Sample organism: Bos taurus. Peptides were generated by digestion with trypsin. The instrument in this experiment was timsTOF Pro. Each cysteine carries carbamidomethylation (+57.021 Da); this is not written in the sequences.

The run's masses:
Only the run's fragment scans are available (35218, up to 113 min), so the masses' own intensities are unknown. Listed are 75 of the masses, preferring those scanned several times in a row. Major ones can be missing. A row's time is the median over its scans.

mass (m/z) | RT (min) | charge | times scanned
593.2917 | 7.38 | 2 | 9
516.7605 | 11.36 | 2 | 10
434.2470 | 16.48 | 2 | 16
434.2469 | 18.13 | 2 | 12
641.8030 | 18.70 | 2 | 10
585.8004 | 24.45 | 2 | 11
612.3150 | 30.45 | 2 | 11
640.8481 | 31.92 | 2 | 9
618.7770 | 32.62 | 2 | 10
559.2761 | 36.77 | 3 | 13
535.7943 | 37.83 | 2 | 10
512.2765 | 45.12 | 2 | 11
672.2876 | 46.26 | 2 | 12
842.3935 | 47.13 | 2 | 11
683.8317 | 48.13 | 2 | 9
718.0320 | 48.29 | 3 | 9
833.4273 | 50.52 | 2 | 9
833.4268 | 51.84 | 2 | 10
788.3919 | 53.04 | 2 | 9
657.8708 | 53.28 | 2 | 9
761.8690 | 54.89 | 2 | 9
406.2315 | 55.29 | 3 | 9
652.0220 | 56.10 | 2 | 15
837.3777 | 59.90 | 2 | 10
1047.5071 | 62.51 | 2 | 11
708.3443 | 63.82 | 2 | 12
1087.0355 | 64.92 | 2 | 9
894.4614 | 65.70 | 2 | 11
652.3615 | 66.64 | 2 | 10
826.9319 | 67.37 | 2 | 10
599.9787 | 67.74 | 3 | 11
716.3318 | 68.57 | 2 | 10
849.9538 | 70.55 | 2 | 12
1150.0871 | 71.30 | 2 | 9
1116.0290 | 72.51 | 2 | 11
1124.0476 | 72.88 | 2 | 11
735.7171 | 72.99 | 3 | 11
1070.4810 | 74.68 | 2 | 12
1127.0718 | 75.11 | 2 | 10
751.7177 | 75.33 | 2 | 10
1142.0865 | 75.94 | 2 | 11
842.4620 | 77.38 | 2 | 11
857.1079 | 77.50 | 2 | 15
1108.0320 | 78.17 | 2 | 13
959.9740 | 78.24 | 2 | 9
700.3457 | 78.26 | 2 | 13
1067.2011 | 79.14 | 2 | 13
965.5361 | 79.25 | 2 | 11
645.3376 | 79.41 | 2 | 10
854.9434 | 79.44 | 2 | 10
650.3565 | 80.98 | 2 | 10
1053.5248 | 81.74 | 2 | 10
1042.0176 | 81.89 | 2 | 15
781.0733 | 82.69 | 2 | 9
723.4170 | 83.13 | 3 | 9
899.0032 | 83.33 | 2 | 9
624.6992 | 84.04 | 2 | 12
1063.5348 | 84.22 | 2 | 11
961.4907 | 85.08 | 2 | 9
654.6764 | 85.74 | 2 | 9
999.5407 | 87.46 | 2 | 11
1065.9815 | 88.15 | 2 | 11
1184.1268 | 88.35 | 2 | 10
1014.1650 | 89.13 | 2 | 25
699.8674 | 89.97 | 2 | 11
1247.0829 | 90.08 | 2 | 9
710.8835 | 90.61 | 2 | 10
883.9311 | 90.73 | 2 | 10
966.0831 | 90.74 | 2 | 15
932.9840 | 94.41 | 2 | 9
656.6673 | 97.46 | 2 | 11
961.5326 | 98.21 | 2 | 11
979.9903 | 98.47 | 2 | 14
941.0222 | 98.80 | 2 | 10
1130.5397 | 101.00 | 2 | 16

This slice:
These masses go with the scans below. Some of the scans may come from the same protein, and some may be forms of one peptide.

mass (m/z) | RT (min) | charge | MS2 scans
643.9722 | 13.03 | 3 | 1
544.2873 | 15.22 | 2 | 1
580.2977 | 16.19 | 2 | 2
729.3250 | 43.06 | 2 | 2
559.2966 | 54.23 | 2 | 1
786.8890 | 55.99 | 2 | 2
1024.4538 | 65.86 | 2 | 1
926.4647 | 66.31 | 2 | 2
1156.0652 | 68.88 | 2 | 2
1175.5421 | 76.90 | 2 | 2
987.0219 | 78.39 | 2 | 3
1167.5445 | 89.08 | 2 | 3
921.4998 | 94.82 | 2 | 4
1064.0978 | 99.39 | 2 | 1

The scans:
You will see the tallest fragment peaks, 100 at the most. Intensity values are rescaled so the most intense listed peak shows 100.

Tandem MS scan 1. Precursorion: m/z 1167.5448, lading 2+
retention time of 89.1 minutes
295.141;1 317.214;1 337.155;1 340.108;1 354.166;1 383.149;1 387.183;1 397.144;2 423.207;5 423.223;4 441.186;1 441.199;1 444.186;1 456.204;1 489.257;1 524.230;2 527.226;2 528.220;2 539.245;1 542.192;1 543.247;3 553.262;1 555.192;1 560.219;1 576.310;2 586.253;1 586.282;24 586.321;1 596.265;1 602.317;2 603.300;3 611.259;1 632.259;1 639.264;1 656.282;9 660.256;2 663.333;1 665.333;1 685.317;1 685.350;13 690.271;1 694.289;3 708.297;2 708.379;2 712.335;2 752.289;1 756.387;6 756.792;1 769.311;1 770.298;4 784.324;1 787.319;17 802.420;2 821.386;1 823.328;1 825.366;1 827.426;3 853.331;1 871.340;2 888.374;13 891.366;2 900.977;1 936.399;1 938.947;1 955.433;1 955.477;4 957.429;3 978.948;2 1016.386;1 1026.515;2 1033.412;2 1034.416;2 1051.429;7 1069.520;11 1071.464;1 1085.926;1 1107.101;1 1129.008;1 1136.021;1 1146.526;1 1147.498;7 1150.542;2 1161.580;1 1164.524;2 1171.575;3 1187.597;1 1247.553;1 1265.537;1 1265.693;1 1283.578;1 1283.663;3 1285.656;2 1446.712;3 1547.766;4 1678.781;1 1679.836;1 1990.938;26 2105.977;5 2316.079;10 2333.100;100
Peak annotations: 423.22 [y3 +FEK], 586.28 [y4 +Y], 685.35 [y5 +V], 756.39 [y6 +A], 827.43 [y7 +A], 955.48 [y8 +Q], 1069.52 [y9 +N], 1283.66 [y11 +IT], 1446.71 [y12 +Y], 1547.77 [y13 +T], 1678.78 [y14 +M], 1990.94 [y17 +PTN], 2105.98 [y18 +D], 441.20 [b4], 656.28 [b6 +TN], 787.32 [b7 +M], 888.37 [b8 +T], 1051.43 [b9 +Y], 1164.52 [b10 +I], 938.95 [y16-NH3²⁺], 524.23 [b5-H2O], 639.26 [b6-NH3], 769.31 [b7-H2O], 770.30 [b7-NH3], 871.34 [b8-NH3], 1033.41 [b9-H2O], 1034.42 [b9-NH3], 1146.53 [b10-H2O], 1147.50 [b10-NH3], 1247.55 [b11-H2O], 444.19 [internal PTNM], 539.25 [internal VYFE], 708.30 [internal PTNMTY]
Call: DLDPTNMTYITNQAAVYFEK
ID confidence: 99%

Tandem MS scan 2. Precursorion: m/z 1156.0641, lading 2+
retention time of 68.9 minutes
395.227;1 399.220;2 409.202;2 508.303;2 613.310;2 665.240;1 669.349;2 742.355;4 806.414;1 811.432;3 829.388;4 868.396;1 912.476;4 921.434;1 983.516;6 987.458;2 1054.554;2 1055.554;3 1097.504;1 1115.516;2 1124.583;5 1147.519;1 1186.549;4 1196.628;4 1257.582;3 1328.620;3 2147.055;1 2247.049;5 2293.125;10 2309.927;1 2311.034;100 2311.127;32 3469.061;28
Peak annotations: 395.23 [y3 +TFK], 508.30 [y4 +I], 811.43 [y7 +GM[Oxidation]V], 912.48 [y8 +T], 983.52 [y9 +A], 1054.55 [y10 +A], 1196.63 [y12 +AA], 399.22 [b4], 613.31 [b6 +VD], 742.36 [b7 +E], 829.39 [b8 +S], 987.46 [b10 +GT], 1115.52 [b11 +Q], 1186.55 [b12 +A], 1257.58 [b13 +A], 1328.62 [b14 +A], 868.40 [b9-H2O], 1097.50 [b11-H2O], 2311.13 [parent]
Call: AVVEVDESGTQAAAATGM[Oxidation]VITFK
ID confidence: 99%

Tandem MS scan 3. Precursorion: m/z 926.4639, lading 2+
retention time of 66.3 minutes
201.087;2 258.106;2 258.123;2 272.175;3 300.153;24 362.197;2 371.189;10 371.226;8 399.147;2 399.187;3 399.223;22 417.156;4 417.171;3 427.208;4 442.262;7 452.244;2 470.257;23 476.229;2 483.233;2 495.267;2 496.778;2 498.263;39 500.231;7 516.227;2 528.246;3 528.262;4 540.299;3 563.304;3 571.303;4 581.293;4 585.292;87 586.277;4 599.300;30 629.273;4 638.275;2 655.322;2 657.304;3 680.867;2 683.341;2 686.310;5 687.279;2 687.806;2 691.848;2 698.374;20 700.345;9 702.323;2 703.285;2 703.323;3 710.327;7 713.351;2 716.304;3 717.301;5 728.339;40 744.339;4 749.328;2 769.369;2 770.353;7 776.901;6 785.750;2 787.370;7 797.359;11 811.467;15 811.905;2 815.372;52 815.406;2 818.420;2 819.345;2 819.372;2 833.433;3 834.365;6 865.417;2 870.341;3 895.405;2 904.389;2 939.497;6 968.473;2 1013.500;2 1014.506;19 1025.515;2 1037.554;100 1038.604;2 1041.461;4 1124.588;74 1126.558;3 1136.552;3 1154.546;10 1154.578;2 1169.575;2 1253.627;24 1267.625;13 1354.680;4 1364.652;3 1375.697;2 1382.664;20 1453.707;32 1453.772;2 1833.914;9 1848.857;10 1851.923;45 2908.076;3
Peak annotations: 498.26 [y4], 585.29 [y5 +S], 698.37 [y6 +L], 811.47 [y7 +L], 1037.55 [y9 +PE], 1124.59 [y10 +S], 1253.63 [y11 +E], 1382.66 [y12 +E], 691.85 [y12²⁺], 1453.71 [y13 +A], 776.90 [y14²⁺ +V], 833.43 [y15²⁺ +L], 300.15 [b3 +ADL], 399.22 [b4 +V], 470.26 [b5 +A], 599.30 [b6 +E], 728.34 [b7 +E], 815.37 [b8 +S], 1041.46 [b10 +PE], 1154.55 [b11 +L], 1267.63 [b12 +L], 1354.68 [b13 +S], 1364.65 [y12-H2O], 452.24 [b5-H2O], 581.29 [b6-H2O], 710.33 [b7-H2O], 797.36 [b8-H2O], 1136.55 [b11-H2O], 371.23 [a4], 442.26 [a5], 571.30 [a6], 700.35 [a7], 1126.56 [a11], 1851.92 [parent], 201.09 [internal AE], 417.16 [internal AEES], 540.30 [internal PELLS]
Call: ADLVAEESPELLSPEPR
ID confidence: 99%

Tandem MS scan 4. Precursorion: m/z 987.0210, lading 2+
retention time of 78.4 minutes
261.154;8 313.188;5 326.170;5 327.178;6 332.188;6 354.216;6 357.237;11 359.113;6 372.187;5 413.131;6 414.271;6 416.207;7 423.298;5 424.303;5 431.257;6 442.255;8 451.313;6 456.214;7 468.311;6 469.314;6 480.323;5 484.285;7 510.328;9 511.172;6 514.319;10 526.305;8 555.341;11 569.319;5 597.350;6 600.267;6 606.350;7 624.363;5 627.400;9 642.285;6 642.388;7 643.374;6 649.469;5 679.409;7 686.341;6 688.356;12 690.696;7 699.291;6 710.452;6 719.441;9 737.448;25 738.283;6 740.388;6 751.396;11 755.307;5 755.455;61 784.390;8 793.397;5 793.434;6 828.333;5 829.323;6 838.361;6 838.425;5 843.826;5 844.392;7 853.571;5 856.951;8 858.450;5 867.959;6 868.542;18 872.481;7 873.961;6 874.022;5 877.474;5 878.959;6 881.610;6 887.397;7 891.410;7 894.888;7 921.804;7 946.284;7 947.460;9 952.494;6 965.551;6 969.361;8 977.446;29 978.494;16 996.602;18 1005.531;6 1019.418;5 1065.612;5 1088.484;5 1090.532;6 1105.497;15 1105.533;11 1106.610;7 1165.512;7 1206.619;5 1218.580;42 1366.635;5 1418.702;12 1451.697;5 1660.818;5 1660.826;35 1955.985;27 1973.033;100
Peak annotations: 261.15 [y2 +NK], 332.19 [y3 +A], 431.26 [y4 +V], 688.36 [y6 +QE], 977.45 [y9 +SSD], 1105.50 [y10 +Q], 1218.58 [y11 +L], 1418.70 [y13 +SL], 468.31 [b5], 555.34 [b6 +S], 642.39 [b7 +S], 755.46 [b8 +L], 868.54 [b9 +L], 996.60 [b10 +Q], 1088.48 [y10-NH3], 624.36 [b7-H2O], 737.45 [b8-H2O], 1065.61 [b11-H2O], 978.49 [parent-NH3²⁺], 1973.03 [parent], 416.21 [internal LQSS]
Call: GAIILSSLLQSSDQEVANK
ID confidence: 99%

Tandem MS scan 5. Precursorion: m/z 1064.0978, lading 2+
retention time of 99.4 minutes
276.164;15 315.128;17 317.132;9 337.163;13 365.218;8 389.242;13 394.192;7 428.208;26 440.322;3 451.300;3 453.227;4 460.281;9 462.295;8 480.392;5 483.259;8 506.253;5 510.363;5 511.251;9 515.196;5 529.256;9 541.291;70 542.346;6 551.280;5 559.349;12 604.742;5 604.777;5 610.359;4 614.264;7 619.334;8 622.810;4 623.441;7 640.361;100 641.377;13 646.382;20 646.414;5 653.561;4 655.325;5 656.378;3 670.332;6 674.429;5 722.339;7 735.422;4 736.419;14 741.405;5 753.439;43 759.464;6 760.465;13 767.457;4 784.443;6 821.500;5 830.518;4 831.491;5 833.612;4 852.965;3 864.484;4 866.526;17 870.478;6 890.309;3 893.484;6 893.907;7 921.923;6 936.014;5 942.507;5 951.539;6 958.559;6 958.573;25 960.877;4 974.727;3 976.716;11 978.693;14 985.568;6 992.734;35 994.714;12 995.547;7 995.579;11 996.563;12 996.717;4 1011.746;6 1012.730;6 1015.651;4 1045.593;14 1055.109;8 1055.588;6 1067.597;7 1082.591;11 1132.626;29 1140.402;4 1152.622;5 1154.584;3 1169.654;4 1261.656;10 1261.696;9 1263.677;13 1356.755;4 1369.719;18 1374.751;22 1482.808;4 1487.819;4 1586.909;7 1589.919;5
Peak annotations: 276.16 [y2 +TR], 389.24 [y3 +L], 460.28 [y4 +A], 559.35 [y5 +V], 646.38 [y6 +S], 759.46 [y7 +L], 830.52 [y8 +A], 958.57 [y9 +Q], 1045.59 [y10 +S], 1132.63 [y11 +S], 1261.66 [y12 +E], 1374.75 [y13 +L], 1487.82 [y14 +L], 1586.91 [y15 +V], 315.13 [b3 +ADQ], 428.21 [b4 +L], 541.29 [b5 +L], 640.36 [b6 +V], 753.44 [b7 +L], 866.53 [b8 +L], 995.58 [b9 +E], 1082.59 [b10 +S], 1169.65 [b11 +S], 622.81 [y12-NH3²⁺], 1356.76 [y13-H2O], 735.42 [y14-H2O²⁺], 736.42 [b7-NH3], 1152.62 [b11-NH3], 1055.11 [parent-H2O²⁺], 1055.59 [parent-NH3²⁺]
Call: ADQLLVLLESSQALSVALTR
ID confidence: 99%

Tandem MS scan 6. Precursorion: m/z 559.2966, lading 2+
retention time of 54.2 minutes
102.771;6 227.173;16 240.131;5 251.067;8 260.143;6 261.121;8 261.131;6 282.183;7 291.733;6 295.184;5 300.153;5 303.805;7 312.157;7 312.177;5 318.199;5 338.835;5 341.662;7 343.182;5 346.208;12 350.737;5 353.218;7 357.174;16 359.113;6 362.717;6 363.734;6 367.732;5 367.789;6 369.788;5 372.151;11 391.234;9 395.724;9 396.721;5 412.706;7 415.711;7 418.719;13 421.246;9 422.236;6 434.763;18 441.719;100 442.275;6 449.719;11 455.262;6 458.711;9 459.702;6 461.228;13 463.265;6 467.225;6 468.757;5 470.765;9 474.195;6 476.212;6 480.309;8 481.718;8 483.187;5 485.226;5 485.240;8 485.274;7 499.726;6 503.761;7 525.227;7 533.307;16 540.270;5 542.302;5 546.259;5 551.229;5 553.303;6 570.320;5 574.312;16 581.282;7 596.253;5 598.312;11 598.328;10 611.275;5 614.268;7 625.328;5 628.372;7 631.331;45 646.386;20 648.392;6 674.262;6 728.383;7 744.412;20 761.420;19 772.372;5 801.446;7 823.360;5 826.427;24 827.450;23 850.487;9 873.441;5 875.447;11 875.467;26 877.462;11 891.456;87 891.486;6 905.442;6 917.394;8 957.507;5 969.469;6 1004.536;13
Peak annotations: 391.23 [y3 +IMK], 533.31 [y5 +AA], 646.39 [y6 +I], 761.42 [y7 +D], 875.47 [y8 +N], 357.17 [b3 +LEN], 260.14 [y2-H2O], 261.12 [y2-NH3]
Call: LENDIAAIMK
ID confidence: 90%
Further peaks fit a co-eluting peptide: ILM[Oxidation]LGLDAAGK (2+), giving 227.17 [b2], 346.21 [y4], 574.31 [y6], 891.46 [y9], 1004.54 [y10]

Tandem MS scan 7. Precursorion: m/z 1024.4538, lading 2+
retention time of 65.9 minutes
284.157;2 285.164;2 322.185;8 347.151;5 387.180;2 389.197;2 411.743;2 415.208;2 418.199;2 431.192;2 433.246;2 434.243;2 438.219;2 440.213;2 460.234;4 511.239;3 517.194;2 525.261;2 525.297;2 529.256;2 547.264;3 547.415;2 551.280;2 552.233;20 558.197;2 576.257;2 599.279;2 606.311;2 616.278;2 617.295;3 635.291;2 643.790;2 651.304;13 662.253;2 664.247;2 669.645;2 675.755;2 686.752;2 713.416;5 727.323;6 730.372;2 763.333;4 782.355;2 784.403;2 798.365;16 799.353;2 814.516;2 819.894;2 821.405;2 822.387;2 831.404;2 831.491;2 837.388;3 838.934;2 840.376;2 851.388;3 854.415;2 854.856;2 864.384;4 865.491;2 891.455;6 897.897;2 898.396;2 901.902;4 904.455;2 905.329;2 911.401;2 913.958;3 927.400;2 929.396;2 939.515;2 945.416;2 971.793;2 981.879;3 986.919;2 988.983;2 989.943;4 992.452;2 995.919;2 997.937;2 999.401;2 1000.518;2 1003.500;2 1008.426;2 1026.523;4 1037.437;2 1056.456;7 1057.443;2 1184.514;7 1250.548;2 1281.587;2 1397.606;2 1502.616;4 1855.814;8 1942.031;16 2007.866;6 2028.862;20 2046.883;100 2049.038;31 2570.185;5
Peak annotations: 322.19 [y2 +FR], 552.23 [y4 +DD], 651.30 [y5 +V], 798.37 [y6 +F], 927.40 [y7 +E], 1056.46 [y8 +E], 1184.51 [y9 +Q], 851.39 [y14²⁺], 901.90 [y15²⁺ +T], 945.42 [y16²⁺ +S], 347.15 [b4], 460.23 [b5 +L], 547.26 [b6 +S], 763.33 [b8 +SE], 864.38 [b9 +T], 992.45 [b10 +Q], 1250.55 [b12 +EE], 1397.61 [b13 +F], 529.26 [b6-H2O], 616.28 [b7-H2O], 1855.81 [b17-H2O], 389.20 [internal SSTL]
Call: ASSTLSSETQEEFVDDFR
ID confidence: 99%

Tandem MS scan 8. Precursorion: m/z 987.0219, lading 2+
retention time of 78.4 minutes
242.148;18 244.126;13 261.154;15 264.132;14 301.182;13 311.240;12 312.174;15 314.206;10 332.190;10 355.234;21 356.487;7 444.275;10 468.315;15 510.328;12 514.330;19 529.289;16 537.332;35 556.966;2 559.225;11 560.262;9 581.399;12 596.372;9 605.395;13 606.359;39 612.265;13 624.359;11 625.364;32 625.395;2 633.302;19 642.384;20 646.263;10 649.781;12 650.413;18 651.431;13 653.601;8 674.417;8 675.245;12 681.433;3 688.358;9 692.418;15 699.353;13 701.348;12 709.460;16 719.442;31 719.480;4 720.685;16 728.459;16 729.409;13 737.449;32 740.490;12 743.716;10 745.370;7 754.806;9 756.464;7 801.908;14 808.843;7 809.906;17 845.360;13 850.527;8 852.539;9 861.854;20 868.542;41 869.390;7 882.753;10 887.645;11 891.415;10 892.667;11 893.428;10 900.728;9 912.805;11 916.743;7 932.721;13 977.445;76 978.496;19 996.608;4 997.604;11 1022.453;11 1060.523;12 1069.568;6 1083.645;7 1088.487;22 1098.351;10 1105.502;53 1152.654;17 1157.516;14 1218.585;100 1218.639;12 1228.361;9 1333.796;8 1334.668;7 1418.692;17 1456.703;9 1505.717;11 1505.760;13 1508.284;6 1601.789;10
Same precursor as scan 4 and at about the same time. Shared peaks include that scan's b10, y2, y3, y6, y9, y10, y11 and y13.
Peak annotations: 261.15 [y2 +NK], 332.19 [y3 +A], 688.36 [y6 +QEV], 977.45 [y9 +SSD], 1105.50 [y10 +Q], 1218.59 [y11 +L], 1418.69 [y13 +SL], 1505.72 [y14 +S], 809.91 [y15²⁺ +L], 242.15 [b3 +GAI], 355.23 [b4 +I], 468.32 [b5 +L], 642.38 [b7 +SS], 868.54 [b9 +LL], 996.61 [b10 +Q], 1083.65 [b11 +S], 244.13 [y2-NH3], 1088.49 [y10-NH3], 701.35 [y13-NH3²⁺], 1601.79 [y15-NH3], 537.33 [b6-H2O], 624.36 [b7-H2O], 737.45 [b8-H2O], 850.53 [b9-H2O], 1152.65 [b12-H2O], 978.50 [parent-NH3²⁺], 314.21 [internal ILS]
Call: GAIILSSLLQSSDQEVANK
ID confidence: 99%

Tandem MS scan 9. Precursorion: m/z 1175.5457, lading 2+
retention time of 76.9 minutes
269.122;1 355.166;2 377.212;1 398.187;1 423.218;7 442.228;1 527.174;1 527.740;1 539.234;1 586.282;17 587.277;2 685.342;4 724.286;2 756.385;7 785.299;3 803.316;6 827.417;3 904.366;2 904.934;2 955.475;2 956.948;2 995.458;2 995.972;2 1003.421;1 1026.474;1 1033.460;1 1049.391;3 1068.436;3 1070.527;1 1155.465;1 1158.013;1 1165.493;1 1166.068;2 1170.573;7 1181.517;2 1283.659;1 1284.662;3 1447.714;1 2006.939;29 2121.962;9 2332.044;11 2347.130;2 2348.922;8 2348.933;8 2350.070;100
Against scan 1, the neutral mass is about 16.00 Da heavier. Shared peaks include scan 1's y3, y4, y5, y6, y7, y8 and y11. Moved by the same mass: scan 1's b7 to 803.32, b8 to 904.37, y17 to 2006.94, y18 to 2121.96.
Peak annotations: 423.22 [y3 +FEK], 586.28 [y4 +Y], 685.34 [y5 +V], 756.39 [y6 +A], 827.42 [y7 +A], 955.48 [y8 +Q], 1170.57 [y10 +TN], 1283.66 [y11 +I], 904.93 [y15²⁺], 2006.94 [y17 +PT], 2121.96 [y18 +D], 803.32 [b7], 904.37 [b8 +T], 995.46 [y17-NH3²⁺], 785.30 [b7-H2O], 1003.42 [b9-CH4SO], 2350.07 [parent], 724.29 [internal PTNM[Oxidation]TY]
Call: DLDPTNM[Oxidation]TYITNQAAVYFEK
ID confidence: 99%

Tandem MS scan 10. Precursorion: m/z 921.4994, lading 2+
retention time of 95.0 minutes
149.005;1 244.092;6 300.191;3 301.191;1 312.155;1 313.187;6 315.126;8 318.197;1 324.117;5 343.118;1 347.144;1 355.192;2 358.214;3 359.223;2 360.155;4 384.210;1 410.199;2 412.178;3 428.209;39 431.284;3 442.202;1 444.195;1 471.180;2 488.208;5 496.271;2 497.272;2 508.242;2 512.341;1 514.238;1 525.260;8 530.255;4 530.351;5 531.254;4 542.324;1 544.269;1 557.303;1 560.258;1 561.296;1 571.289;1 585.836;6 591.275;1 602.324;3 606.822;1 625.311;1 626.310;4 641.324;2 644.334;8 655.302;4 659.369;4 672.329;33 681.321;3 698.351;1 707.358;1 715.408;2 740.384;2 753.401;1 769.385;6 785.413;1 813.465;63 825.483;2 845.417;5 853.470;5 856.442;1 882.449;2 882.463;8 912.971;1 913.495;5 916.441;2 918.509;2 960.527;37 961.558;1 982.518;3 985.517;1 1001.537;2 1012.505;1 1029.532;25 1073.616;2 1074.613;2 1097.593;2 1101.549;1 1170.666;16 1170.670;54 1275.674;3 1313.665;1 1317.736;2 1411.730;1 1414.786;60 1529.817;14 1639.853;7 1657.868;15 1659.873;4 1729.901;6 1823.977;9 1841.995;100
Peak annotations: none
Call: unknown

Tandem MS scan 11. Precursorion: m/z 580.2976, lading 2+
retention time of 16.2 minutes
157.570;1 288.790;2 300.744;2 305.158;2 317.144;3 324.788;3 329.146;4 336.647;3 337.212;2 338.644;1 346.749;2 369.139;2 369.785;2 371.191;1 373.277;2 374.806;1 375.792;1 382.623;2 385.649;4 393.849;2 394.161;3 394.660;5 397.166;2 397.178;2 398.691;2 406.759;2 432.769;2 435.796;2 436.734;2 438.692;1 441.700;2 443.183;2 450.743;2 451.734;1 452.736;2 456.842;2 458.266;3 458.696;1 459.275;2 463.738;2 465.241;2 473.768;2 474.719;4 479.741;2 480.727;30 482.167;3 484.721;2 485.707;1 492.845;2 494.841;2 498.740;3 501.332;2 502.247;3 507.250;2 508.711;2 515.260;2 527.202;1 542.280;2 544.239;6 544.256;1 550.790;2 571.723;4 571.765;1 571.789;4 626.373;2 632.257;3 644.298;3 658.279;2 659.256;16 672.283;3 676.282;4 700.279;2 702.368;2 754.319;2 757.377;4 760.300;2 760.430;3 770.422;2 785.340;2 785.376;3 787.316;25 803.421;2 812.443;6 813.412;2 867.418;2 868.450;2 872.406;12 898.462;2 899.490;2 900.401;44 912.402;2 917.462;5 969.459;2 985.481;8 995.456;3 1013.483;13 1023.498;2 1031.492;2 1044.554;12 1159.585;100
Peak annotations: 373.28 [y3 +LIK], 501.33 [y4 +Q], 458.27 [y7²⁺ +REE], 1044.55 [y8 +E], 659.26 [b5], 787.32 [b6 +Q], 394.16 [b6²⁺], 900.40 [b7 +L], 1013.48 [b8 +I], 507.25 [b8²⁺], 385.65 [b6-NH3²⁺], 441.70 [b7-H2O²⁺], 995.46 [b8-H2O], 498.74 [b8-NH3²⁺], 872.41 [a7], 985.48 [a8], 571.79 [parent-NH3²⁺], 1159.59 [parent], 371.19 [internal EQL]
Call: DEREEQLIK
ID confidence: 95%

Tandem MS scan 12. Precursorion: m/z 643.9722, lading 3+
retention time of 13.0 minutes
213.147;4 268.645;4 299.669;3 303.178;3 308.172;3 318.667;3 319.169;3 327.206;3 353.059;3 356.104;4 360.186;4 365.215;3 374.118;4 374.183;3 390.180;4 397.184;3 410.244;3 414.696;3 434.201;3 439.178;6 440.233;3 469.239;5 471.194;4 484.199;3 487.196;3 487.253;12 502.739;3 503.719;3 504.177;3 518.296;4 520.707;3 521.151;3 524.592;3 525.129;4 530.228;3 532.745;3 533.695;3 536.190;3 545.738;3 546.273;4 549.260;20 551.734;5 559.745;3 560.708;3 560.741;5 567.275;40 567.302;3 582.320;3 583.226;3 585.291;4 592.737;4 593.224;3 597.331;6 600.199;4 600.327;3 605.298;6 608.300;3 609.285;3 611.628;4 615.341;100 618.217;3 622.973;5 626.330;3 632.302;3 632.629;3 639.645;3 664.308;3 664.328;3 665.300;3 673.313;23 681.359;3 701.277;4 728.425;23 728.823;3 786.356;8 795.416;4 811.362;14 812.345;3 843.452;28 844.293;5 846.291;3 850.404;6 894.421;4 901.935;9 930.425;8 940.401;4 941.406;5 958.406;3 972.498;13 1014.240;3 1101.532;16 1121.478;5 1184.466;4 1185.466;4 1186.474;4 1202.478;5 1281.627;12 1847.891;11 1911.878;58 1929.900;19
Peak annotations: 518.30 [y4], 615.34 [y5 +P], 308.17 [y5²⁺], 728.43 [y6 +L], 843.45 [y7 +D], 972.50 [y8 +E], 1101.53 [y9 +E], 673.31 [y11²⁺ +PM[Oxidation]], 786.36 [y13²⁺ +PE], 850.40 [y14²⁺ +K], 585.29 [b5], 958.41 [b8 +PM[Oxidation]E], 1202.48 [b10 +ED], 597.33 [y5-H2O], 1281.63 [y11-CH4SO], 664.31 [y11-H2O²⁺], 728.82 [y12-H2O²⁺], 567.28 [b5-H2O], 664.33 [b6-H2O], 665.30 [b6-NH3], 811.36 [b7-H2O], 812.35 [b7-NH3], 940.40 [b8-H2O], 471.19 [b8-NH3²⁺], 1184.47 [b10-H2O], 1185.47 [b10-NH3], 592.74 [b10-H2O²⁺], 593.22 [b10-NH3²⁺], 1929.90 [parent], 356.10 [internal EED-H2O], 374.12 [internal EED], 469.24 [internal PENK], 487.20 [internal EEDL], 521.15 [internal M[Oxidation]EED], 1186.47 [b10-NH3 isotope]
Call: ETKPEPM[Oxidation]EEDLPENKK
ID confidence: 99%

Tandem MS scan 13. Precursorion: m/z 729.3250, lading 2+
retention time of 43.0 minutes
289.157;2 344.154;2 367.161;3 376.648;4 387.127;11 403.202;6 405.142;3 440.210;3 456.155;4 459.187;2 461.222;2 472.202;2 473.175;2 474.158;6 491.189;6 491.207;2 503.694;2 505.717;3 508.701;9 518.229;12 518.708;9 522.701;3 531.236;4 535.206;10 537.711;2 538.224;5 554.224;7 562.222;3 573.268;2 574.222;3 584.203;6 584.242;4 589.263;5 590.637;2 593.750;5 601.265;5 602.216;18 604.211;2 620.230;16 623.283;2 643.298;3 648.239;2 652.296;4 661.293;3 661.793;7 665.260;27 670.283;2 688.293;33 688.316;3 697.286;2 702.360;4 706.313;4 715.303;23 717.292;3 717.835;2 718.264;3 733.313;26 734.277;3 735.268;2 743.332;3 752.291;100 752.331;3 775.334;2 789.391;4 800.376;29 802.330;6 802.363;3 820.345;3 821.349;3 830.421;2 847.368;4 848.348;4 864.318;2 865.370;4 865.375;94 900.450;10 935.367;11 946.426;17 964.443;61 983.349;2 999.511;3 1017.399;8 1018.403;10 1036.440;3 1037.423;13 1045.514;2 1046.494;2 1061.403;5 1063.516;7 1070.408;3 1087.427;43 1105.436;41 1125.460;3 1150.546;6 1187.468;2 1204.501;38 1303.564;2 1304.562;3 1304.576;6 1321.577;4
Peak annotations: none
Call: none found

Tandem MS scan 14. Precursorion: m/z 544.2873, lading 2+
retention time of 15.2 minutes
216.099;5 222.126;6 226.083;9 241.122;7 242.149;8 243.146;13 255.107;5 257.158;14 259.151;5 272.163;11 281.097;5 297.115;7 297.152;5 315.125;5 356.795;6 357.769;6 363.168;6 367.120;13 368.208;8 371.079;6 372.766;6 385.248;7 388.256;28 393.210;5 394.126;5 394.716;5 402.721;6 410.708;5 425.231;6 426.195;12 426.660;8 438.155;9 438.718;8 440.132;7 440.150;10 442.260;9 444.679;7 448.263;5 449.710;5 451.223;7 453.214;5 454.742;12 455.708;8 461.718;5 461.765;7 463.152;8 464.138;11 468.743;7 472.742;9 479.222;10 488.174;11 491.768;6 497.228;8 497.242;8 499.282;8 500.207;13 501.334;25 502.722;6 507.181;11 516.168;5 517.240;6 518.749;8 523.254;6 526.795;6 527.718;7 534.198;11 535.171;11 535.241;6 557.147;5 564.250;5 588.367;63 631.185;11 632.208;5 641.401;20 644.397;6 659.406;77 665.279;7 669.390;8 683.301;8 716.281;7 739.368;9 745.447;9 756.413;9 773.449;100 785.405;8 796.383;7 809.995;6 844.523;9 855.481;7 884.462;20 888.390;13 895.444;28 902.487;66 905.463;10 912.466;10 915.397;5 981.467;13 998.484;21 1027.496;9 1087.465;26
Peak annotations: 388.26 [y3 +LQK], 501.33 [y4 +L], 588.37 [y5 +S], 659.41 [y6 +A], 773.45 [y7 +N], 902.49 [y8 +E], 315.13 [b3 +ANE], 500.21 [b5 +NA], 257.16 [y2-H2O], 641.40 [y6-H2O], 756.41 [y7-NH3], 297.12 [b3-H2O], 683.30 [b7-NH3], 796.38 [b8-NH3], 442.26 [internal SLLQ]
Call: ANENASLLQK
ID confidence: 99%

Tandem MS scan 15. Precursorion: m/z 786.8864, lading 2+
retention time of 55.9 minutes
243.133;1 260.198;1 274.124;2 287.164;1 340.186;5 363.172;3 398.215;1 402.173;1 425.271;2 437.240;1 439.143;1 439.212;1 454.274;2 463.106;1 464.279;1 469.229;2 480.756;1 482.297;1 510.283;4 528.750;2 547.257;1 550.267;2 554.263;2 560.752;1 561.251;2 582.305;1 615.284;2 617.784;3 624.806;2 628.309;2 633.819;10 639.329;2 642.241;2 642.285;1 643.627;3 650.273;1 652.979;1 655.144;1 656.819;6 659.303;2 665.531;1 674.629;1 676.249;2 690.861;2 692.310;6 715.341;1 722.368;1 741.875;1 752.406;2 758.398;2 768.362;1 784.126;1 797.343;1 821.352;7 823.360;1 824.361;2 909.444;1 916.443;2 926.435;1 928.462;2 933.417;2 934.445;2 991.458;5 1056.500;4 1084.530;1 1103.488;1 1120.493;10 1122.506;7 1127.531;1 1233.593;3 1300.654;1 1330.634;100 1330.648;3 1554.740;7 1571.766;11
Peak annotations: 398.22 [y4], 692.31 [y6 +FM[Oxidation]], 821.35 [y7 +E], 934.45 [y8 +L], 991.46 [y9 +G], 1120.49 [y10 +E], 560.75 [y10²⁺], 1233.59 [y11 +I], 1330.65 [y12 +P], 722.37 [y13²⁺ +I], 243.13 [b2 +EI], 340.19 [b3 +P], 582.31 [b5 +IE], 639.33 [b6 +G], 752.41 [b7 +L], 402.17 [y7-H2O²⁺], 916.44 [y8-H2O], 1056.50 [y10-CH4SO], 1103.49 [y10-NH3], 528.75 [y10-CH4SO²⁺], 656.82 [y12-H2O²⁺]
Call: EIPIEGLEFM[Oxidation]GHGK
ID confidence: 99%

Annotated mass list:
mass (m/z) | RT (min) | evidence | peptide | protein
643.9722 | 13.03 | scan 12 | ETKPEPM[Oxidation]EEDLPENKK | STIP1
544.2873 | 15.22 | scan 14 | ANENASLLQK | CLIP1
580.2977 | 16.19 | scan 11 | DEREEQLIK | CLIP1
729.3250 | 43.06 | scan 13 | no label | -
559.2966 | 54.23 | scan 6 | LENDIAAIMK | CLIP1
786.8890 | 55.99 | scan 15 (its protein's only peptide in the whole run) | EIPIEGLEFM[Oxidation]GHGK | TRIAP1 (rests on one peptide)
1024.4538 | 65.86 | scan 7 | ASSTLSSETQEEFVDDFR | CLIP1
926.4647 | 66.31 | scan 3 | ADLVAEESPELLSPEPR | SLC39A4
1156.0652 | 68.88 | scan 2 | AVVEVDESGTQAAAATGM[Oxidation]VITFK | SERPINA5
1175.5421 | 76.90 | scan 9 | DLDPTNM[Oxidation]TYITNQAAVYFEK | STIP1
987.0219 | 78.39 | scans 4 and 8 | GAIILSSLLQSSDQEVANK | PUM3
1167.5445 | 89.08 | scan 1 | DLDPTNMTYITNQAAVYFEK | STIP1
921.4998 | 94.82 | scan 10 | no label | -
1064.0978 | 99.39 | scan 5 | ADQLLVLLESSQALSVALTR | SLC39A4

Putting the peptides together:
- Scans 1, 9 and 12: 2 peptides of Stress-induced-phosphoprotein 1 (STIP1, Q3ZBZ8). These scans cover residues 208-223 and 253-272 of its 543 residues.
- Scans 3 and 5: 2 peptides of Zinc transporter ZIP4 (SLC39A4, Q1KZG0). These scans cover residues 126-145 and 477-493 of its 653 residues.
- Scans 6, 7, 11 and 14: 4 peptides of CAP-Gly domain containing linker protein 1 (CLIP1, A0A3Q1MMB2). These scans cover residues 42-59, 902-910, 915-924 and 957-966 of its 2215 residues.